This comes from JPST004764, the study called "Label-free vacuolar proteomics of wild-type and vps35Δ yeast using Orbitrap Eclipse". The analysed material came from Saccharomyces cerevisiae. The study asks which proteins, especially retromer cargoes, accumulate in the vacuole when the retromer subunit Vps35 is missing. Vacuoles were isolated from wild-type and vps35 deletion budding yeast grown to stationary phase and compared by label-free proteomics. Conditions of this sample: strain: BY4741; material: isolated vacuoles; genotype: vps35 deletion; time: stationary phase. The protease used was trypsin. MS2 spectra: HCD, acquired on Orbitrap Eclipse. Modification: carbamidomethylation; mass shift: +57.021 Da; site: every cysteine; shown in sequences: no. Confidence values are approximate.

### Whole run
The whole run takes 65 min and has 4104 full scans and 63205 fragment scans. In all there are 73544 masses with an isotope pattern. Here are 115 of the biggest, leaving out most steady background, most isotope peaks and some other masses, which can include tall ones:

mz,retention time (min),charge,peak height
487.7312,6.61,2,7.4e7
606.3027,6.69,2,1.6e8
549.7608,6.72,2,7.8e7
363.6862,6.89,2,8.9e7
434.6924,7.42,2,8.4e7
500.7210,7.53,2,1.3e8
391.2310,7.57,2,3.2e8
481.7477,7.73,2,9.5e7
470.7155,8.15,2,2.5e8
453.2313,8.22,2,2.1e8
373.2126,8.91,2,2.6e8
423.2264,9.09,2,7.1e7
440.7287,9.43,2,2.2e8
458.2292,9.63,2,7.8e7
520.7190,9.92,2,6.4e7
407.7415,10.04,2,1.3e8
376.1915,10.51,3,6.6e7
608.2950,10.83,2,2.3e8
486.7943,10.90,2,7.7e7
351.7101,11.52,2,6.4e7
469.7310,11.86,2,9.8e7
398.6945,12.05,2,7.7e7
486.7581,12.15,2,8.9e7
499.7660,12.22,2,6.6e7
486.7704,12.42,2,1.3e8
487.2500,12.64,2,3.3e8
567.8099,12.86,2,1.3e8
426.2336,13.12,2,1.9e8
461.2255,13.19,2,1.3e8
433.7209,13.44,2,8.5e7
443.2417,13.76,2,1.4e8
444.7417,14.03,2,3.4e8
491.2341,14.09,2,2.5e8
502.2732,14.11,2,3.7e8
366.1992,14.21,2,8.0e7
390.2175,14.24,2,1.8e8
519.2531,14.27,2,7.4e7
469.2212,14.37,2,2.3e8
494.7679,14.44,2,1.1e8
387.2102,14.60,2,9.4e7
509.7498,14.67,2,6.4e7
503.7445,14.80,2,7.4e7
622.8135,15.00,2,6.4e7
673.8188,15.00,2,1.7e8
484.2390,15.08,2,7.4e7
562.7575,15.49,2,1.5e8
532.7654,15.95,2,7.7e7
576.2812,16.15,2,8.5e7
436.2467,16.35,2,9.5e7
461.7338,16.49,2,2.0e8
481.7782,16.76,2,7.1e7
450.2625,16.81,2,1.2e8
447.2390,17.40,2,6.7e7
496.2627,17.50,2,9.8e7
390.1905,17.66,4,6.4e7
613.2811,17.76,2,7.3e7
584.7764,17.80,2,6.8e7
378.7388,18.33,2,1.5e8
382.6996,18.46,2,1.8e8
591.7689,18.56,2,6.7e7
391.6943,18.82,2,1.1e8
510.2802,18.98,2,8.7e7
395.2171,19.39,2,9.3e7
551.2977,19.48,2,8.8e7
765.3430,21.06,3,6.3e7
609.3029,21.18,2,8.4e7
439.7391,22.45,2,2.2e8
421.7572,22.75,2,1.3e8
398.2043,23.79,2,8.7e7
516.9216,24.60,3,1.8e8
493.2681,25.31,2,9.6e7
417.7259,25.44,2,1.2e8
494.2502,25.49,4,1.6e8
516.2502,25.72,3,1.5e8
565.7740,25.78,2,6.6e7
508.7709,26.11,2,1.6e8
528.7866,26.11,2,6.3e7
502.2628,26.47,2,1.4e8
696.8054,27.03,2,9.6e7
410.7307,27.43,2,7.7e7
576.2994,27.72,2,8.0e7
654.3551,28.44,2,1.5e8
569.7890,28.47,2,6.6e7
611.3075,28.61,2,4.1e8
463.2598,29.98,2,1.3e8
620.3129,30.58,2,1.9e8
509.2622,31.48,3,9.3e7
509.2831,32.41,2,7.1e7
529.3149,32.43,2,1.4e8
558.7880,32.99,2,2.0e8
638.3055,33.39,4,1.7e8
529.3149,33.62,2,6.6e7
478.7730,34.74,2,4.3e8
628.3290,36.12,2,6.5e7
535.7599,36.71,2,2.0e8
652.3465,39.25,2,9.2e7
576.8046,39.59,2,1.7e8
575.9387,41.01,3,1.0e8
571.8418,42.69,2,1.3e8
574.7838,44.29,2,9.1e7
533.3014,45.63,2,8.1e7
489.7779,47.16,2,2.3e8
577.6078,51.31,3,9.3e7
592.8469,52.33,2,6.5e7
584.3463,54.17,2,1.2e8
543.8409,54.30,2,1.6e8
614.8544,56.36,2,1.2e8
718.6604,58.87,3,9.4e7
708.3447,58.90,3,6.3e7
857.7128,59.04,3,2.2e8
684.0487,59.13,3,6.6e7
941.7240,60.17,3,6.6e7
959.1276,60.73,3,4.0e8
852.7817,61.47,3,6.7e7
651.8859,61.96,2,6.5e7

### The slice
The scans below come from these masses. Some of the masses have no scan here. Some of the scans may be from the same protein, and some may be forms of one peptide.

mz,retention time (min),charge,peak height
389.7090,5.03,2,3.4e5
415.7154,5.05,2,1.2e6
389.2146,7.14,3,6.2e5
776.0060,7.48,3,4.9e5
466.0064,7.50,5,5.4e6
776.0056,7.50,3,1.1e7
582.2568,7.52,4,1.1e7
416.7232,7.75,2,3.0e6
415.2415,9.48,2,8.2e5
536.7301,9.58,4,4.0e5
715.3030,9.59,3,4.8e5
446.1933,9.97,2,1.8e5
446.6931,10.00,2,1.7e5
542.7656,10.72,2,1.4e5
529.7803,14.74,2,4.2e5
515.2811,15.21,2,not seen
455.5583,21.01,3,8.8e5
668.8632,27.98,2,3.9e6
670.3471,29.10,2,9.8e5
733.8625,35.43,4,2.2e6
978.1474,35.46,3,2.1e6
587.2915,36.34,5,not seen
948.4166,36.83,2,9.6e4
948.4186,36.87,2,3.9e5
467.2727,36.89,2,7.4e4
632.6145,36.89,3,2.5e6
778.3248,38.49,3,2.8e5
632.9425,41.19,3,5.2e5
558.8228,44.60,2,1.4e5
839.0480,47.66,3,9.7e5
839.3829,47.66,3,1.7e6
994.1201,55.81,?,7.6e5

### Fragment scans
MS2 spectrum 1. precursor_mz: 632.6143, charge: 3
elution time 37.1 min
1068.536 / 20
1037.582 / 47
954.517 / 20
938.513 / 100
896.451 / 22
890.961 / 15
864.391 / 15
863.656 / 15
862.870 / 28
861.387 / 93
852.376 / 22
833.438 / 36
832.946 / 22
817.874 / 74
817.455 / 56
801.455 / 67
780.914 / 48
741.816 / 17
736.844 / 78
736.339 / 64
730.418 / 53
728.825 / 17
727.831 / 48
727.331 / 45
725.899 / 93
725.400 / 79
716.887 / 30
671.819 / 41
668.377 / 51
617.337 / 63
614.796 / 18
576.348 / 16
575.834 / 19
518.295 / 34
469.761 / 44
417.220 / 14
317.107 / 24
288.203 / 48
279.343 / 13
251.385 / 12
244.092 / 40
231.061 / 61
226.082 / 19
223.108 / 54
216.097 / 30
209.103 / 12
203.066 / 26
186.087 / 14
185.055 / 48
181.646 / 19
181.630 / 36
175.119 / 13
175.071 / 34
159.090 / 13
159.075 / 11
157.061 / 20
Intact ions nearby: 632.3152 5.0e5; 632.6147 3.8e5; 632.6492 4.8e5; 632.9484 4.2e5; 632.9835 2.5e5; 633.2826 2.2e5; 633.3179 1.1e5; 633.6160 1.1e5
Best candidate: SSSYENCNHWLTELR - confident, 99%
From: GTP-binding protein YPT32/YPT11 (YPT32, P51996)
Fragment annotation: 175.119 [y1], 288.203 [y2], 518.295 [y4], 817.455 [y6], 954.517 [y7], 614.796 [y9++], 671.819 [y10++], 736.339 [y11++], 817.874 [y12++], 861.387 [y13++], 175.071 [b2], 727.331 [y11-H2O++], 727.831 [y11-NH3++], 157.061 [b2-H2O], 244.092 [b3-H2O], 159.090 [immonium W], 736.844 [y11++ iso1]
Probable second peptide in the scan: DDSQNANLVHAISLQNR (3+, m/z 632.32): 231.061 [b2], 417.220 [y3], 617.337 [y5], 730.418 [y6], 801.455 [y7], 938.513 [y8], 1037.582 [y9]

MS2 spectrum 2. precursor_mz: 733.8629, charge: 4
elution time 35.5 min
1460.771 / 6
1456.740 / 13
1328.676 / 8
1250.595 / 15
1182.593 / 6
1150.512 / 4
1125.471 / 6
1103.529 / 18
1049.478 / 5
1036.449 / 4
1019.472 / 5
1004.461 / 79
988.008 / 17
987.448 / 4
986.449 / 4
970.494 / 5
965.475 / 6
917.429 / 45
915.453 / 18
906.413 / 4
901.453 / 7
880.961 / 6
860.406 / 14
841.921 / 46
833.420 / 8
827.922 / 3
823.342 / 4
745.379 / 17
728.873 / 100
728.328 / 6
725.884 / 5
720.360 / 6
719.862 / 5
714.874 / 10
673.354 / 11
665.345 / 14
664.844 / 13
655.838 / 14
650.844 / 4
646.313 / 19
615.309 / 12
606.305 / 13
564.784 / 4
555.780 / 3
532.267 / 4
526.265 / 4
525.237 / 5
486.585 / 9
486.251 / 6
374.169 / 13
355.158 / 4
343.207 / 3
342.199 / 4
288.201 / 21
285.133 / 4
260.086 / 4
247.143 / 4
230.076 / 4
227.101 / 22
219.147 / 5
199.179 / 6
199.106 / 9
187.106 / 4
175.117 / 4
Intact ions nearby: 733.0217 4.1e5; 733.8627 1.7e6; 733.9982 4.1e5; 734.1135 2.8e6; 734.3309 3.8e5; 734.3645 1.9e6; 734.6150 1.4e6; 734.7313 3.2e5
Best candidate: IFHQHGIHSATVQPEFVSGDVNEDIR - confident, 99%
From: Vacuolar zinc transporter ZRC1 (ZRC1, P20107)
Fragment annotation: 175.117 [y1], 288.201 [y2], 532.267 [y4], 646.313 [y5], 745.379 [y6], 860.406 [y7], 917.429 [y8], 1004.461 [y9], 1103.529 [y10], 1250.595 [y11], 720.360 [b6], 970.494 [b8], 564.784 [b10++], 615.309 [b11++], 1328.676 [b12], 664.844 [b12++], 1456.740 [b13], 728.873 [b13++], 486.251 [b13+++], 841.921 [b15++], 915.453 [b16++], 986.449 [y9-H2O], 555.780 [b10-H2O++], 606.305 [b11-H2O++], 655.838 [b12-H2O++], 719.862 [b13-H2O++], 187.106 [int. VS], 199.106 [int. PE-CO], 219.147 [int. FV-CO], 227.101 [int. PE], 247.143 [int. FV], 260.086 [int. SGD], 285.133 [int. FH], 355.158 [int. QPE], 374.169 [int. PEF], 486.585 [b13+++ iso1], 665.345 [b12++ iso1], 987.448 [y9-H2O iso1]

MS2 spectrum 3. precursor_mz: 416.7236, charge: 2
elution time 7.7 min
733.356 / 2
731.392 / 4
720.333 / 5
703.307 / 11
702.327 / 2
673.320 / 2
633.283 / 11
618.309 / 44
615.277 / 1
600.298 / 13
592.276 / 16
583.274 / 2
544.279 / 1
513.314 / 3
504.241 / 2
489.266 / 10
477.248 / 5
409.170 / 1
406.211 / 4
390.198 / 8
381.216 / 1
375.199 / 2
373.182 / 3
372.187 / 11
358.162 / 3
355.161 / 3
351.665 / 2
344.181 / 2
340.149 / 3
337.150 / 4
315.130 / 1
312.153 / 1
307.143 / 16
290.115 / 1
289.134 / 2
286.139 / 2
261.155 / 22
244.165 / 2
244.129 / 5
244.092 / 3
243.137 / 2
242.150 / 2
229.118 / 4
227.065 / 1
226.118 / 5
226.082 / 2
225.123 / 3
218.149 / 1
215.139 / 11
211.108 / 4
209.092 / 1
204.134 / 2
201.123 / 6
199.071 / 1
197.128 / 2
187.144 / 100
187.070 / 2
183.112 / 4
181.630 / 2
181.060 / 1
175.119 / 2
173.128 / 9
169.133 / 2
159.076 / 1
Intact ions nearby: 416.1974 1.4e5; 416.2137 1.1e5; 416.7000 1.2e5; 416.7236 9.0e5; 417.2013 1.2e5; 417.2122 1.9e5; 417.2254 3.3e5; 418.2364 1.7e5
Best candidate: TIEVENK - probable, 90%
From: GTP-binding protein YPT32/YPT11 (YPT32, P51996)
Fragment annotation: 261.155 [y2], 390.198 [y3], 489.266 [y4], 618.309 [y5], 731.392 [y6], 215.139 [b2], 344.181 [b3], 244.129 [y2-NH3], 372.187 [y3-H2O], 600.298 [y5-H2O], 197.128 [b2-H2O], 187.144 [a2], 201.123 [int. EV-CO], 211.108 [int. EV-H2O], 226.082 [int. EN-H2O], 229.118 [int. EV], 244.092 [int. EN], 340.149 [int. EVE-H2O], 358.162 [int. EVE]
Probable second peptide in the scan: LQDAVCK (2+, m/z 417.21): 242.150 [b2], 307.143 [y2], 406.211 [y3], 477.248 [y4], 592.276 [y5], 720.333 [y6]

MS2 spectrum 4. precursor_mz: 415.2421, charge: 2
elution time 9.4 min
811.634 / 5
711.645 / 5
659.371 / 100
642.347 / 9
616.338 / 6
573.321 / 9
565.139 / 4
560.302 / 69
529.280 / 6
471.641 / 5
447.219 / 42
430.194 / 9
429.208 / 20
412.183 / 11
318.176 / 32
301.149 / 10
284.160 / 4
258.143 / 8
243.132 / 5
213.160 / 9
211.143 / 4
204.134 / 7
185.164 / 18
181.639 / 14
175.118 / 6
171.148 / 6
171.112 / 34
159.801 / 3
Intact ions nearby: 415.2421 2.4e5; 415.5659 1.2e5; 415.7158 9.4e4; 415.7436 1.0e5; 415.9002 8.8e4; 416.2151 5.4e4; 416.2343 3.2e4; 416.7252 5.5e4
Best candidate: AVVIENGK - confident, 99%
From: Uncharacterized protein YNL134C (YNL134C, P53912)
Fragment annotation: 204.134 [y2], 318.176 [y3], 447.219 [y4], 560.302 [y5], 659.371 [y6], 171.112 [b2], 301.149 [y3-NH3], 429.208 [y4-H2O], 430.194 [y4-NH3], 642.347 [y6-NH3], 185.164 [int. VI-CO], 213.160 [int. VI], 243.132 [int. IE]

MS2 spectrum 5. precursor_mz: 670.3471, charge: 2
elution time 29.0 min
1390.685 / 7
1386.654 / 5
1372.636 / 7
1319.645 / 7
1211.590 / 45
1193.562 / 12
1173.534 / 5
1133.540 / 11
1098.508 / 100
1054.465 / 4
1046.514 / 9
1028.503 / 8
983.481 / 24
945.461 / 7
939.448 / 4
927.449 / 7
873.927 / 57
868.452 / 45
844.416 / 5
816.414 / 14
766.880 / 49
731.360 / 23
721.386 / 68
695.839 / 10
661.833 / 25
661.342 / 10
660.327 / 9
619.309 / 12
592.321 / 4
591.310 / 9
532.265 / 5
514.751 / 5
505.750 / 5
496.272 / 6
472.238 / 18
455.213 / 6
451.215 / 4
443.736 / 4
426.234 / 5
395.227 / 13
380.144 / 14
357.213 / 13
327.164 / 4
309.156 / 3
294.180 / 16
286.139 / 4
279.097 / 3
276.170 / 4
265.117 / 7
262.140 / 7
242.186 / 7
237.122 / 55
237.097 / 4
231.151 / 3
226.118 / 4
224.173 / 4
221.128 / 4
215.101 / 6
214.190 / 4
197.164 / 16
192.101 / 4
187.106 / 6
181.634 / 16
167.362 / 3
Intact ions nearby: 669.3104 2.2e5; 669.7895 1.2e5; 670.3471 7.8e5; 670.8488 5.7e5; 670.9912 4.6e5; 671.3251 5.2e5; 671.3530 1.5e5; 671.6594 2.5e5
Best candidate: KIDDFPQTTFK - confident, 99%
From: Uncharacterized protein YIL067C (YIL067C, P40514)
Fragment annotation: 294.180 [y2], 395.227 [y3], 496.272 [y4], 721.386 [y6], 868.452 [y7], 983.481 [y8], 1098.508 [y9], 1211.590 [y10], 242.186 [b2], 357.213 [b3], 472.238 [b4], 619.309 [b5], 844.416 [b7], 945.461 [b8], 1046.514 [b9], 276.170 [y2-H2O], 224.173 [b2-H2O], 455.213 [b4-NH3], 927.449 [b8-H2O], 1028.503 [b9-H2O], 514.751 [b9-H2O++], 214.190 [a2], 591.310 [a5], 661.342 [parent-H2O++], 661.833 [parent-NH3++], 226.118 [int. PQ], 309.156 [int. PQT-H2O], 327.164 [int. PQT]
Probable second peptide in the scan: TYDVAAASVTNREEELDK (3+, m/z 670.99): 262.140 [y2], 265.117 [b2], 380.144 [b3], 1133.540 [y9], 1319.645 [y11], 1390.685 [y12]

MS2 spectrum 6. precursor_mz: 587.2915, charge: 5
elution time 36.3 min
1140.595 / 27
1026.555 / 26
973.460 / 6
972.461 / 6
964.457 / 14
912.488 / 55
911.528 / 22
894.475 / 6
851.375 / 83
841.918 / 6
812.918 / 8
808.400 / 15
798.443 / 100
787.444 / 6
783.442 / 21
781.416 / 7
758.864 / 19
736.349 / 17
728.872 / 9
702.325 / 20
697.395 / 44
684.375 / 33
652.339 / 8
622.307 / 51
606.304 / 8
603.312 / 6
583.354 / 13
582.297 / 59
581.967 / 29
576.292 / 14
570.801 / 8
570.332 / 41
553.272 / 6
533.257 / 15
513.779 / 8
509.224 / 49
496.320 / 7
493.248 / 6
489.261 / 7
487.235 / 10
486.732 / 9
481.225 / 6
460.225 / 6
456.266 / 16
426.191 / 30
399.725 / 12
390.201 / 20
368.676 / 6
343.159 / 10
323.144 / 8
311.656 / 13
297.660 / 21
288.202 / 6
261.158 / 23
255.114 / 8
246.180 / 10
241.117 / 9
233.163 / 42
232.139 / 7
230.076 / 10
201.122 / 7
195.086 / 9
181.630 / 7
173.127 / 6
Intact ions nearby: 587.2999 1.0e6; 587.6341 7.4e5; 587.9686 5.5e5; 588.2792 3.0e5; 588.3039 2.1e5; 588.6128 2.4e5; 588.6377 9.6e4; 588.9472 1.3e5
Same neutral mass as scan 2, in a different charge state. The peaks in common include scan 2's b13++, b15++ and y2.
Best candidate: IFHQHGIHSATVQPEFVSGDVNEDIR - possible, 60%; alternatively other - possible, 40%
From: Vacuolar zinc transporter ZRC1 (ZRC1, P20107), if the peptide is right
Fragment annotation: 288.202 [y2], 261.158 [b2], 728.872 [b13++], 841.918 [b15++], 973.460 [y18-NH3++], 606.304 [b11-H2O++], 233.163 [a2]
Probable second peptide in the scan: HGQWLNDLTNSHLVK (3+, m/z 587.97): 195.086 [b2], 246.180 [y2], 323.144 [b3], 496.320 [y4], 509.224 [b4], 583.354 [y5], 622.307 [b5], 697.395 [y6], 736.349 [b6], 798.443 [y7], 851.375 [b7], 911.528 [y8], 964.457 [b8], 1026.555 [y9], 1140.595 [y10]

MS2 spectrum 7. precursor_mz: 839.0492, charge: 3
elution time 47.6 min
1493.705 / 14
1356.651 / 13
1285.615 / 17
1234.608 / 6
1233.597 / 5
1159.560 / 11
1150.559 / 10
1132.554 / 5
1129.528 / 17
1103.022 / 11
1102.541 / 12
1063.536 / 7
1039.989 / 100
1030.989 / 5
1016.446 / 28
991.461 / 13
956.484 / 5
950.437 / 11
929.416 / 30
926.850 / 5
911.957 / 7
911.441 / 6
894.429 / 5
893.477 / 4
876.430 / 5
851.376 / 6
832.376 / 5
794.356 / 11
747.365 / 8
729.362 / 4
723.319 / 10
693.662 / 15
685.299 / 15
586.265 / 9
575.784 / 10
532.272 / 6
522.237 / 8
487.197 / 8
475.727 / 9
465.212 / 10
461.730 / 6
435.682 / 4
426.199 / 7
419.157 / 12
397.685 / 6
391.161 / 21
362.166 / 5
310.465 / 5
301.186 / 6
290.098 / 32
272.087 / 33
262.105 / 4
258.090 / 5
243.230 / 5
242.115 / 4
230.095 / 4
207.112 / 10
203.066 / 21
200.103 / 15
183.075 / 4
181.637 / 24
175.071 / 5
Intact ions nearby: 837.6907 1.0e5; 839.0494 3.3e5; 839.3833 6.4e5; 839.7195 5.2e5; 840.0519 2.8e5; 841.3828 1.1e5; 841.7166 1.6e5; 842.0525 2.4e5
Best candidate: SDSFPCASAVHAGVISPFYGGCTK - confident, 99%
From: Uncharacterized protein YIL067C (YIL067C, P40514)
Fragment annotation: 465.212 [y4], 522.237 [y5], 685.299 [y6], 832.376 [y7], 929.416 [y8], 1016.446 [y9], 1129.528 [y10], 1285.615 [y12], 1356.651 [y13], 1493.705 [y14], 747.365 [y14++], 911.441 [y18++], 991.461 [y19++], 1039.989 [y20++], 203.066 [b2], 290.098 [b3], 391.161 [y3-NH3], 1030.989 [y20-H2O++], 272.087 [b3-H2O], 419.157 [b4-H2O], 175.071 [a2], 262.105 [a3], 230.095 [int. PC-CO], 258.090 [int. PC], 487.197 [int. PCASA], 586.265 [int. PCASAV]

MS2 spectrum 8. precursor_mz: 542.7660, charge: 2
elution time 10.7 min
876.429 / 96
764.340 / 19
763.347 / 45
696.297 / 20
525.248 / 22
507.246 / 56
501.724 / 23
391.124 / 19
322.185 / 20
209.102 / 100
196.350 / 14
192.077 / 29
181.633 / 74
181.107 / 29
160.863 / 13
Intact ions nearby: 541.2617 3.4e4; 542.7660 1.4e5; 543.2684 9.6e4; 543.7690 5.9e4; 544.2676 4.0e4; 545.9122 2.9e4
Best candidate: AHLDDSGIEK - probable, 90%
From: Bud site selection protein 3 (BUD3, P25558)
Fragment annotation: 763.347 [y7], 876.429 [y8], 507.246 [y9++], 209.102 [b2], 322.185 [b3], 696.297 [b7], 181.107 [a2]

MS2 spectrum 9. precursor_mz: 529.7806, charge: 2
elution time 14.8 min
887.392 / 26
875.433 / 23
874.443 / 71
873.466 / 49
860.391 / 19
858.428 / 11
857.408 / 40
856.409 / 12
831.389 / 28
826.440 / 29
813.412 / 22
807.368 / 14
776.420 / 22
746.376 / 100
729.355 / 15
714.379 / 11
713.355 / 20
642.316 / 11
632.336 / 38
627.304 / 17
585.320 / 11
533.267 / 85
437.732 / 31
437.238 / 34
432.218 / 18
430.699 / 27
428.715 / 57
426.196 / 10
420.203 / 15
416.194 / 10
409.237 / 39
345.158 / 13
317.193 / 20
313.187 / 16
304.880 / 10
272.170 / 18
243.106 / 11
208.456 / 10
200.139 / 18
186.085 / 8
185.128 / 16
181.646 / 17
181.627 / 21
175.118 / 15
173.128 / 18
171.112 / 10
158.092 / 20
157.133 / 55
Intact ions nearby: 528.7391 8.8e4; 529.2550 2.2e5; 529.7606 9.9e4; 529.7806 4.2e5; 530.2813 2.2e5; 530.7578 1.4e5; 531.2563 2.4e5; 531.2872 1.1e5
Best candidate: AIQNVTDAAR - confident, 99%
From: Transcription factor-like protein EUC1 (EUC1, Q04461)
Fragment annotation: 175.118 [y1], 317.193 [y3], 432.218 [y4], 533.267 [y5], 632.336 [y6], 746.376 [y7], 874.443 [y8], 185.128 [b2], 313.187 [b3], 813.412 [b8], 158.092 [y1-NH3], 729.355 [y7-NH3], 857.408 [y8-NH3], 428.715 [y8-H2O++], 157.133 [a2], 243.106 [int. QN]

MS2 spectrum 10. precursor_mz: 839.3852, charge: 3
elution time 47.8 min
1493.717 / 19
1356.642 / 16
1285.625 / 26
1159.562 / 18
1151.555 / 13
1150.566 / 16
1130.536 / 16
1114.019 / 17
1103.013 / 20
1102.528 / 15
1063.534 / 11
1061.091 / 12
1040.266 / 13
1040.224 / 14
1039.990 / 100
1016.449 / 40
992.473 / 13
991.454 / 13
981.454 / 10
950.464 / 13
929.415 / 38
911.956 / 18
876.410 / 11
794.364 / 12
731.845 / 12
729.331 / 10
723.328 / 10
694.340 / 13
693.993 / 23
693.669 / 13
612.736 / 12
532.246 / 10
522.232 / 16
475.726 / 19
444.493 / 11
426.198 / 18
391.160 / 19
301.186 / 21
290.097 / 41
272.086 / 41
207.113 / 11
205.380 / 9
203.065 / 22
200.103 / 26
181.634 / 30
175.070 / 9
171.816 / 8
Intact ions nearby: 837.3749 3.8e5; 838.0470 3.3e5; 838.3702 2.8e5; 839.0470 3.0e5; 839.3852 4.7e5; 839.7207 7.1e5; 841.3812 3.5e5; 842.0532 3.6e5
Best candidate: SDSFPCASAVHAGVISPFYGGCTK at M+1 - probable, 90%
From: Uncharacterized protein YIL067C (YIL067C, P40514)
Fragment annotation: 522.232 [y5], 929.415 [y8], 1016.449 [y9], 1285.625 [y12], 1493.717 [y14], 991.454 [y19++], 1039.990 [y20++], 203.065 [b2], 290.097 [b3], 391.160 [y3-NH3], 272.086 [b3-H2O], 175.070 [a2]

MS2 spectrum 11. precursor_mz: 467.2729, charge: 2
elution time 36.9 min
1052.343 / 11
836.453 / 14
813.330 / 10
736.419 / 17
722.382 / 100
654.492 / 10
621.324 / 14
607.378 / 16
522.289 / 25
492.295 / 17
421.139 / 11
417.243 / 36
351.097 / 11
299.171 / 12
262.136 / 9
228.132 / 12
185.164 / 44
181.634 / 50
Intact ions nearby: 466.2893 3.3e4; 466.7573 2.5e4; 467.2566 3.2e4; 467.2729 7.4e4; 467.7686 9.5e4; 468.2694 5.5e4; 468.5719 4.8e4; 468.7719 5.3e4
Best candidate: LNAIIFDK - probable, 90%
From: Bud site selection protein 3 (BUD3, P25558)
Fragment annotation: 262.136 [y2], 522.289 [y4], 228.132 [b2], 299.171 [b3]

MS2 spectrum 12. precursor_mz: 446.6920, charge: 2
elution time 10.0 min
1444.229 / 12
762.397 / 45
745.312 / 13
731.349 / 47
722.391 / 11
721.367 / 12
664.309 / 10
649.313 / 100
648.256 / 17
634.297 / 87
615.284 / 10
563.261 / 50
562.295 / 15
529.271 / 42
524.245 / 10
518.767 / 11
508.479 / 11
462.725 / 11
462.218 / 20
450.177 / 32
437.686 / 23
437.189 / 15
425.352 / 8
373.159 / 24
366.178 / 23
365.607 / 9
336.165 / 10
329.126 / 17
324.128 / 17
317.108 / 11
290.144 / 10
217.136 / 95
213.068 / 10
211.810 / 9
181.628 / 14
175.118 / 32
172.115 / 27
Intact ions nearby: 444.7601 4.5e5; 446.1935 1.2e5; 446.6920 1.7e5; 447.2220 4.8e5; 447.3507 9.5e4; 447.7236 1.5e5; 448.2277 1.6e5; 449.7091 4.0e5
Best candidate: CPALCDR at M+1 - probable, 90%
From: Uncharacterized protein YIL067C (YIL067C, P40514)
Fragment annotation: 175.118 [y1], 290.144 [y2], 450.177 [y3], 563.261 [y4], 634.297 [y5], 731.349 [y6], 366.178 [y6++], 329.126 [b3], 437.189 [parent-H2O++], 437.686 [parent-NH3++]

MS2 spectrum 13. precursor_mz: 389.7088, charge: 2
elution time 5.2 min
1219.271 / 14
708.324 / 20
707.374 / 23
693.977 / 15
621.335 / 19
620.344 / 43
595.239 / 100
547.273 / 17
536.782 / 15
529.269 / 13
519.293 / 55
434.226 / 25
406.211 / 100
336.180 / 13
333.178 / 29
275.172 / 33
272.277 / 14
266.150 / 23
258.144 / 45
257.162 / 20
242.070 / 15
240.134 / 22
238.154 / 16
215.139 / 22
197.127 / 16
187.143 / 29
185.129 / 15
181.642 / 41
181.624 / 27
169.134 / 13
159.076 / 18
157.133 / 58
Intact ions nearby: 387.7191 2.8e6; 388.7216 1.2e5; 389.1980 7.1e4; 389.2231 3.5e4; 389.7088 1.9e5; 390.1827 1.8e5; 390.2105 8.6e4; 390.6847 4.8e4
Best candidate: ASTIMQK - confident, 99%
From: Thioredoxin reductase 1 (TRR1, P29509)
Fragment annotation: 275.172 [y2], 406.211 [y3], 519.293 [y4], 620.344 [y5], 707.374 [y6], 159.076 [b2], 257.162 [y2-H2O], 258.144 [y2-NH3]

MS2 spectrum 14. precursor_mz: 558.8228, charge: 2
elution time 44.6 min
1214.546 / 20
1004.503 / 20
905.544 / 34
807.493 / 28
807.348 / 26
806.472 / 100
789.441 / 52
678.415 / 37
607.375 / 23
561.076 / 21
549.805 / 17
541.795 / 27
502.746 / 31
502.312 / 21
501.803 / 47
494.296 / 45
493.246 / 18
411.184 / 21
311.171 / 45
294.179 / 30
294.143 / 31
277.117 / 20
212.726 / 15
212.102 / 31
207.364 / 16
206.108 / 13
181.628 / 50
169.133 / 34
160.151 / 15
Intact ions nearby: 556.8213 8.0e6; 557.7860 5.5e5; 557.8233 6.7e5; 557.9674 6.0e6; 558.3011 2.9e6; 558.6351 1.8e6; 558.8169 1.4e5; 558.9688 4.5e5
Best candidate: NPVQAISLFK - confident, 99%
From: Heme A synthase COX15 (COX15, P40086)
Fragment annotation: 294.179 [y2], 494.296 [y4], 607.375 [y5], 678.415 [y6], 806.472 [y7], 905.544 [y8], 501.803 [y9++], 212.102 [b2], 311.171 [b3], 789.441 [y7-NH3], 294.143 [b3-NH3]

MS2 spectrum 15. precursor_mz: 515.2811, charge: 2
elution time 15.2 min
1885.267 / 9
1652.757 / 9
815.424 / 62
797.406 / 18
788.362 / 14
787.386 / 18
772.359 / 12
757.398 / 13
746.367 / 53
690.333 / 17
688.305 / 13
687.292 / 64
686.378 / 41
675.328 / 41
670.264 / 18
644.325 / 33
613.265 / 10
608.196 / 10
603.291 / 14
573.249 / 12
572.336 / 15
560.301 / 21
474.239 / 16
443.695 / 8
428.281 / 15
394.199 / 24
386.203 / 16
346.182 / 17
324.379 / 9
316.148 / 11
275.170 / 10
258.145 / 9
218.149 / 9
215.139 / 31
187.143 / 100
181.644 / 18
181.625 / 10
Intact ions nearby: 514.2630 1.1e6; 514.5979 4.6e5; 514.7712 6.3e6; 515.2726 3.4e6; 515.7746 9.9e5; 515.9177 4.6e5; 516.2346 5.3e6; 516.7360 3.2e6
Best candidate: TLENGSPIAK - confident, 99%
From: Uncharacterized protein YIL067C (YIL067C, P40514)
Fragment annotation: 218.149 [y2], 428.281 [y4], 572.336 [y6], 686.378 [y7], 815.424 [y8], 215.139 [b2], 797.406 [y8-H2O], 187.143 [a2]

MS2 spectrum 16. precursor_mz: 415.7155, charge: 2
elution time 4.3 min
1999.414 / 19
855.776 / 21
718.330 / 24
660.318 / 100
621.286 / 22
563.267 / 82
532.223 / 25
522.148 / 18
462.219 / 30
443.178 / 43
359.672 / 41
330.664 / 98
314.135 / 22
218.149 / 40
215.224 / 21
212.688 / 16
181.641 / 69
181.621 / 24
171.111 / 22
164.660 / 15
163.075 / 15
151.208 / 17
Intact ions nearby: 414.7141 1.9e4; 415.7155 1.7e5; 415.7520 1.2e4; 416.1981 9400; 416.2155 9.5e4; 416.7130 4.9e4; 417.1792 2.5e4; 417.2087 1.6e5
Best candidate: AVPTDEAK - confident, 99%
From: GTP-binding protein YPT32/YPT11 (YPT32, P51996)
Fragment annotation: 218.149 [y2], 462.219 [y4], 563.267 [y5], 660.318 [y6], 330.664 [y6++], 171.111 [b2], 314.135 [int. PTD], 443.178 [int. PTDE]

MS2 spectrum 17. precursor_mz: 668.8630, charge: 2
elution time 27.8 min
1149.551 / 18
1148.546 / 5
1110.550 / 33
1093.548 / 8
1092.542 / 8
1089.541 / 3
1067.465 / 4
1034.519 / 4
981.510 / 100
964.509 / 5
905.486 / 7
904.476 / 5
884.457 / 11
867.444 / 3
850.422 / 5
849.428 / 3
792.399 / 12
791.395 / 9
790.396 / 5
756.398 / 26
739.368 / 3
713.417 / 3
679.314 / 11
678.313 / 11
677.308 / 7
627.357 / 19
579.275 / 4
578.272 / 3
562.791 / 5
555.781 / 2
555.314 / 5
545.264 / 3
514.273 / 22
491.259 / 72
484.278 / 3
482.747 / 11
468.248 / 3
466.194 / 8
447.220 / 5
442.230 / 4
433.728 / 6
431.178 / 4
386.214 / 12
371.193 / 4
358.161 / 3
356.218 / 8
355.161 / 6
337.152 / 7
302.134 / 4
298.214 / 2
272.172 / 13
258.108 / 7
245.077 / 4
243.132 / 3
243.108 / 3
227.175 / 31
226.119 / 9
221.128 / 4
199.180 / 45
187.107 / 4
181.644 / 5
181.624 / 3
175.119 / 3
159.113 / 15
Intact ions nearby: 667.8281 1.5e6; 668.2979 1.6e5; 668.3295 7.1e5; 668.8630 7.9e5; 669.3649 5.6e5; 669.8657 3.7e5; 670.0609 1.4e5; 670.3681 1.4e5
Best candidate: LIEPQEIQNPR - confident, 99%
From: Vacuolar zinc transporter ZRC1 (ZRC1, P20107)
Fragment annotation: 175.119 [y1], 272.172 [y2], 386.214 [y3], 514.273 [y4], 627.357 [y5], 756.398 [y6], 884.457 [y7], 981.510 [y8], 491.259 [y8++], 1110.550 [y9], 555.781 [y9++], 227.175 [b2], 356.218 [b3], 739.368 [y6-NH3], 433.728 [y7-H2O++], 482.747 [y8-NH3++], 1092.542 [y9-H2O], 199.180 [a2], 226.119 [int. PQ], 243.108 [int. QN], 243.132 [int. IE], 258.108 [int. QE], 337.152 [int. EPQ-H2O], 355.161 [int. EPQ], 371.193 [int. QEI], 468.248 [int. IEPQ], 1093.548 [y9-H2O iso1]

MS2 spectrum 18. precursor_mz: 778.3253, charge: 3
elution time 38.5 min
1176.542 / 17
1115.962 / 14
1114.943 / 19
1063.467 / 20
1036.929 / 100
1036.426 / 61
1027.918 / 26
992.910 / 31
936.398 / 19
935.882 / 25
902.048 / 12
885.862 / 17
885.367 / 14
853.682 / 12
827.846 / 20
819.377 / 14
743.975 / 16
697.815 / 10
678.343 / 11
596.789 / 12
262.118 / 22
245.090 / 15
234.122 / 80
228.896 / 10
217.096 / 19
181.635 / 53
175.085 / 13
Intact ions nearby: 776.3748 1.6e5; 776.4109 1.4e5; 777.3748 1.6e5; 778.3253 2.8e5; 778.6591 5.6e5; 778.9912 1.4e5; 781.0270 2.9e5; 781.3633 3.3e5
Best candidate: NFSNTDMESMLDEEGRENSK - probable, 90%
From: Uncharacterized protein YIL067C (YIL067C, P40514)
Fragment annotation: 1063.467 [y9], 1176.542 [y10], 697.815 [y12++], 827.846 [y14++], 885.367 [y15++], 935.882 [y16++], 992.910 [y17++], 1036.426 [y18++], 262.118 [b2], 1027.918 [y18-NH3++], 245.090 [b2-NH3], 234.122 [a2], 885.862 [y15++ iso1], 1036.929 [y18++ iso1]

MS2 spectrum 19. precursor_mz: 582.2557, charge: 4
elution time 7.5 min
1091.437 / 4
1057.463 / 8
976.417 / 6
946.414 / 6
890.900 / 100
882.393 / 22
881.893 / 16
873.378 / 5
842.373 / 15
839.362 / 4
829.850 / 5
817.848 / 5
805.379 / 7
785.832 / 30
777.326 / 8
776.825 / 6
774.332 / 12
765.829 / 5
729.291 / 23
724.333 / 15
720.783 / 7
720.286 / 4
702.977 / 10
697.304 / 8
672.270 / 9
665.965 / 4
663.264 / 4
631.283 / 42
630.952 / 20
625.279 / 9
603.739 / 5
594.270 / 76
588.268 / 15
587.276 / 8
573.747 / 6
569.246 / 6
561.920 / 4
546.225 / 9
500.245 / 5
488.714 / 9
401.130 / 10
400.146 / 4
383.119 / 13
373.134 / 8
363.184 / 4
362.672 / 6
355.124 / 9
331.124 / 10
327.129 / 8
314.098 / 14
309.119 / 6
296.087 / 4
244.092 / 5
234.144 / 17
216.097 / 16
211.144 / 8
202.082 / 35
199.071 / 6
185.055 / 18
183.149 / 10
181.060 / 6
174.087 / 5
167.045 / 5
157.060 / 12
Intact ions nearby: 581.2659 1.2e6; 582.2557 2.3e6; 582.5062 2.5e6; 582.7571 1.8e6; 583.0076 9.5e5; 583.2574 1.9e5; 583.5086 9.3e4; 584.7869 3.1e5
Best candidate: SNESQPLLNHDDHDHSHESK - confident, 99%
From: Vacuolar zinc transporter ZRC1 (ZRC1, P20107)
Fragment annotation: 234.144 [y2], 363.184 [y3], 500.245 [y4], 587.276 [y5], 724.333 [y6], 362.672 [y6++], 839.362 [y7], 976.417 [y8], 488.714 [y8++], 1091.437 [y9], 603.739 [y10++], 672.270 [y11++], 729.291 [y12++], 785.832 [y13++], 842.373 [y14++], 561.920 [y14+++], 890.900 [y15++], 594.270 [y15+++], 665.965 [y17+++], 202.082 [b2], 331.124 [b3], 663.264 [y11-H2O++], 720.286 [y12-H2O++], 720.783 [y12-NH3++], 776.825 [y13-H2O++], 777.326 [y13-NH3++], 881.893 [y15-H2O++], 882.393 [y15-NH3++], 946.414 [y16-NH3++], 185.055 [b2-NH3], 314.098 [b3-NH3], 400.146 [b4-H2O], 401.130 [b4-NH3], 174.087 [a2], 183.149 [int. PL-CO], 211.144 [int. PL], 216.097 [int. SQ], 244.092 [int. NE]

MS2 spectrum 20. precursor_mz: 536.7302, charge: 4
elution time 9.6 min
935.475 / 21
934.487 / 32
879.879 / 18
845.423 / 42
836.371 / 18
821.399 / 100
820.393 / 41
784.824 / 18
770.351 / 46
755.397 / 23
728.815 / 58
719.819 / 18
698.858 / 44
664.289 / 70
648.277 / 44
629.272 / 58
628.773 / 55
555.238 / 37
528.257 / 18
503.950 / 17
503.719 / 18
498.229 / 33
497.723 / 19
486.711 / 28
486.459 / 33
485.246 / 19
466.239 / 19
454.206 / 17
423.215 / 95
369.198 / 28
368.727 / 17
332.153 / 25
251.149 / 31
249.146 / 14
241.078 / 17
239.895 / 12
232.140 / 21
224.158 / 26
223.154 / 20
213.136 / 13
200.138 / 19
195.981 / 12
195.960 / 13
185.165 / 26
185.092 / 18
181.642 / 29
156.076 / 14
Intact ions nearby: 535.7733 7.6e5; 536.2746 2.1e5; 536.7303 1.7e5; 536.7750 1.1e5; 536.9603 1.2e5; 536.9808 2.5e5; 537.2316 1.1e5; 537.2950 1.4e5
Best candidate: GGSPSSSQEAFDSHGNTEHGR - confident, 99%
From: Vacuolar zinc transporter ZRC1 (ZRC1, P20107)
Fragment annotation: 232.140 [y2], 369.198 [y3], 770.351 [y7], 454.206 [y8++], 497.723 [y9++], 332.153 [y9+++], 555.238 [y10++], 628.773 [y11++], 664.289 [y12++], 728.815 [y13++], 879.879 [y16++], 648.277 [y18+++], 486.459 [y18++++], 486.711 [y18++++ iso1], 629.272 [y11++ iso1]

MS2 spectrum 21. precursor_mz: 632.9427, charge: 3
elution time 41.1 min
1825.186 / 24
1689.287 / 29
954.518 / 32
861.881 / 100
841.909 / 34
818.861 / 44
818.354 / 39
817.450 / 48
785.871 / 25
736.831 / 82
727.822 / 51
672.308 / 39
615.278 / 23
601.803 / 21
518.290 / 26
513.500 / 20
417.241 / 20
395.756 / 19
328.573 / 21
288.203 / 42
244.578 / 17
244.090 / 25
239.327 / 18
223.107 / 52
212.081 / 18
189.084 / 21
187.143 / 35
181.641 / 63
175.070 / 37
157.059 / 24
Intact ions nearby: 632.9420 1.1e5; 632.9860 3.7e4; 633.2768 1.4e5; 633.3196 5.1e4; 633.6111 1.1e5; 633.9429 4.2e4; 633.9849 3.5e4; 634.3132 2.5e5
Compared with scan 1, the neutral mass is about 0.99 Da heavier. Shared peaks include scan 1's b2, y2, y4, y6 and y7. Shifted by that mass, divided by the ion's charge: scan 1's y9++ to 615.278, y10++ to 672.308, y11++ to 736.831, y12++ to 818.354, y13++ to 861.881.
Best candidate: SSSYENCN[Deamidated]HWLTELR - likely, 75%; alternatively SSSYEN[Deamidated]CNHWLTELR - unlikely, 20%
Too few site-determining ions to place the modification firmly.
From: GTP-binding protein YPT32/YPT11 (YPT32, P51996)
Fragment annotation, taking the likeliest candidate: 288.203 [y2], 417.241 [y3], 518.290 [y4], 817.450 [y6], 954.518 [y7], 615.278 [y9++], 672.308 [y10++], 736.831 [y11++], 818.354 [y12++], 861.881 [y13++], 175.070 [b2], 727.822 [y11-H2O++], 157.059 [b2-H2O], 244.090 [b3-H2O], 818.861 [y12++ iso1]

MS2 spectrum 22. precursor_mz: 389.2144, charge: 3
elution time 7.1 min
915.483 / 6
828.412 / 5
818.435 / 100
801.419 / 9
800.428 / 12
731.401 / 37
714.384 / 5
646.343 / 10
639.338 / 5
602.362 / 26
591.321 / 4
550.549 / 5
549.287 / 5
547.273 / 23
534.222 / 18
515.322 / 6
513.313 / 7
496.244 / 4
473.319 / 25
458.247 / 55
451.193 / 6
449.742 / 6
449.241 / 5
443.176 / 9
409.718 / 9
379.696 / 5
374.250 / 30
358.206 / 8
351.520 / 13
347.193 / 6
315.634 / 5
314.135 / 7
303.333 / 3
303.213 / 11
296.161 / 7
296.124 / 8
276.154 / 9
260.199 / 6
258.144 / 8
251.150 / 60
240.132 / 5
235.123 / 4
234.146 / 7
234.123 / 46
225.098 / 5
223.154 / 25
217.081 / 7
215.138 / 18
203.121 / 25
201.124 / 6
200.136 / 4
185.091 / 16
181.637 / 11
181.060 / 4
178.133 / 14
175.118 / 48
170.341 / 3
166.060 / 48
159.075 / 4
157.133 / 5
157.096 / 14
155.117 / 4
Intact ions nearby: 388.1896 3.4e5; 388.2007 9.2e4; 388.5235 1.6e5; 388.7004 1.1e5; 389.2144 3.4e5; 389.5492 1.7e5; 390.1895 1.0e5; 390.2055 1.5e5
Best candidate: IHPSEEVAKR - confident, 99%
From: Sphingolipid C4-hydroxylase SUR2 (SUR2, P38992)
Fragment annotation: 175.118 [y1], 303.213 [y2], 374.250 [y3], 473.319 [y4], 602.362 [y5], 731.401 [y6], 818.435 [y7], 409.718 [y7++], 915.483 [y8], 458.247 [y8++], 351.520 [y9+++], 251.150 [b2], 800.428 [y7-H2O], 449.241 [y8-H2O++], 223.154 [a2], 157.096 [int. PS-CO], 185.091 [int. PS], 217.081 [int. SE], 296.124 [int. PSE-H2O], 314.135 [int. PSE], 443.176 [int. PSEE], 451.193 [int. HPSE], 449.742 [y8-H2O++ iso1]

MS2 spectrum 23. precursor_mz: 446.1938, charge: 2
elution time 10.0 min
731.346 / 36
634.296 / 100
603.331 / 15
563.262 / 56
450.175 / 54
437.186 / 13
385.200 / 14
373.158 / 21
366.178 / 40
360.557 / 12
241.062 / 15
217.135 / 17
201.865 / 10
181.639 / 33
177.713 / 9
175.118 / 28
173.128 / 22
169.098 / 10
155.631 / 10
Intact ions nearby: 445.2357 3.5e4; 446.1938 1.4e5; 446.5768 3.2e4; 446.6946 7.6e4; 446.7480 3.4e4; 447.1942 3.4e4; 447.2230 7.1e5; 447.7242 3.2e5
Best candidate: CPALCDR - confident, 99%
From: Uncharacterized protein YIL067C (YIL067C, P40514)
Fragment annotation: 175.118 [y1], 450.175 [y3], 563.262 [y4], 634.296 [y5], 731.346 [y6], 366.178 [y6++], 437.186 [parent-H2O++], 169.098 [int. PA]

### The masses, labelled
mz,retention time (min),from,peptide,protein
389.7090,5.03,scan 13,ASTIMQK,TRR1
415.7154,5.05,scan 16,AVPTDEAK,YPT32
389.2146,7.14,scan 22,IHPSEEVAKR,SUR2
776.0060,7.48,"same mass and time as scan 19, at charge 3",SNESQPLLNHDDHDHSHESK,ZRC1
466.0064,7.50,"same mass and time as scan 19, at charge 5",SNESQPLLNHDDHDHSHESK,ZRC1
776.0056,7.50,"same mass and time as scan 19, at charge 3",SNESQPLLNHDDHDHSHESK,ZRC1
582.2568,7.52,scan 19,SNESQPLLNHDDHDHSHESK,ZRC1
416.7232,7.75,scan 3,TIEVENK,YPT32
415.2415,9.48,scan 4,AVVIENGK,YNL134C
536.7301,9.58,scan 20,GGSPSSSQEAFDSHGNTEHGR,ZRC1
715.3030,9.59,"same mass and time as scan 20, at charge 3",GGSPSSSQEAFDSHGNTEHGR,ZRC1
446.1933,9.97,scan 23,CPALCDR,YIL067C
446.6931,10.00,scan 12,CPALCDR at M+1,YIL067C
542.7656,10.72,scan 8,AHLDDSGIEK,BUD3
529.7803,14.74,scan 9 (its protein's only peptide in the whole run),AIQNVTDAAR,EUC1 (rests on one peptide)
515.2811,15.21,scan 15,TLENGSPIAK,YIL067C
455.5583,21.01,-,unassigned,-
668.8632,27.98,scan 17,LIEPQEIQNPR,ZRC1
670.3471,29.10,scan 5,KIDDFPQTTFK,YIL067C
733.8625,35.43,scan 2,IFHQHGIHSATVQPEFVSGDVNEDIR,ZRC1
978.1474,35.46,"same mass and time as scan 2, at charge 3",IFHQHGIHSATVQPEFVSGDVNEDIR,ZRC1
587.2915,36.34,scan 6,IFHQHGIHSATVQPEFVSGDVNEDIR (uncertain),"ZRC1, if the peptide is right"
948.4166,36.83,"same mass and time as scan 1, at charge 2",SSSYENCNHWLTELR,YPT32
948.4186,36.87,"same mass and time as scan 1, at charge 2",SSSYENCNHWLTELR,YPT32
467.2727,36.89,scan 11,LNAIIFDK,BUD3
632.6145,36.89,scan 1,SSSYENCNHWLTELR,YPT32
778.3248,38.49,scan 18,NFSNTDMESMLDEEGRENSK,YIL067C
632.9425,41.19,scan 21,SSSYENCN[Deamidated]HWLTELR (site uncertain),YPT32
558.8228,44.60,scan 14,NPVQAISLFK,COX15
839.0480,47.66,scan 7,SDSFPCASAVHAGVISPFYGGCTK,YIL067C
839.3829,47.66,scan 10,SDSFPCASAVHAGVISPFYGGCTK at M+1,YIL067C
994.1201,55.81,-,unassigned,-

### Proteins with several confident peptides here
- Scans 1, 3, 16 and 21: 3 peptides of GTP-binding protein YPT32/YPT11 (YPT32, P51996). These scans cover residues 54-60, 98-112 and 135-142 of its 222 residues.
- Scans 2, 17, 19 and 20: 4 peptides of Vacuolar zinc transporter ZRC1 (ZRC1, P20107). These scans cover residues 102-112, 204-223, 358-383 and 391-411 of its 442 residues. Scan 6 may belong here too.
- Scans 5, 7, 10, 12, 15, 18 and 23: 5 peptides of Uncharacterized protein YIL067C (YIL067C, P40514). These scans cover residues 38-57, 99-109, 195-201, 243-266 and 398-407 of its 678 residues.
- Scans 8 and 11: 2 peptides of Bud site selection protein 3 (BUD3, P25558). These scans cover residues 86-93 and 1307-1316 of its 1636 residues.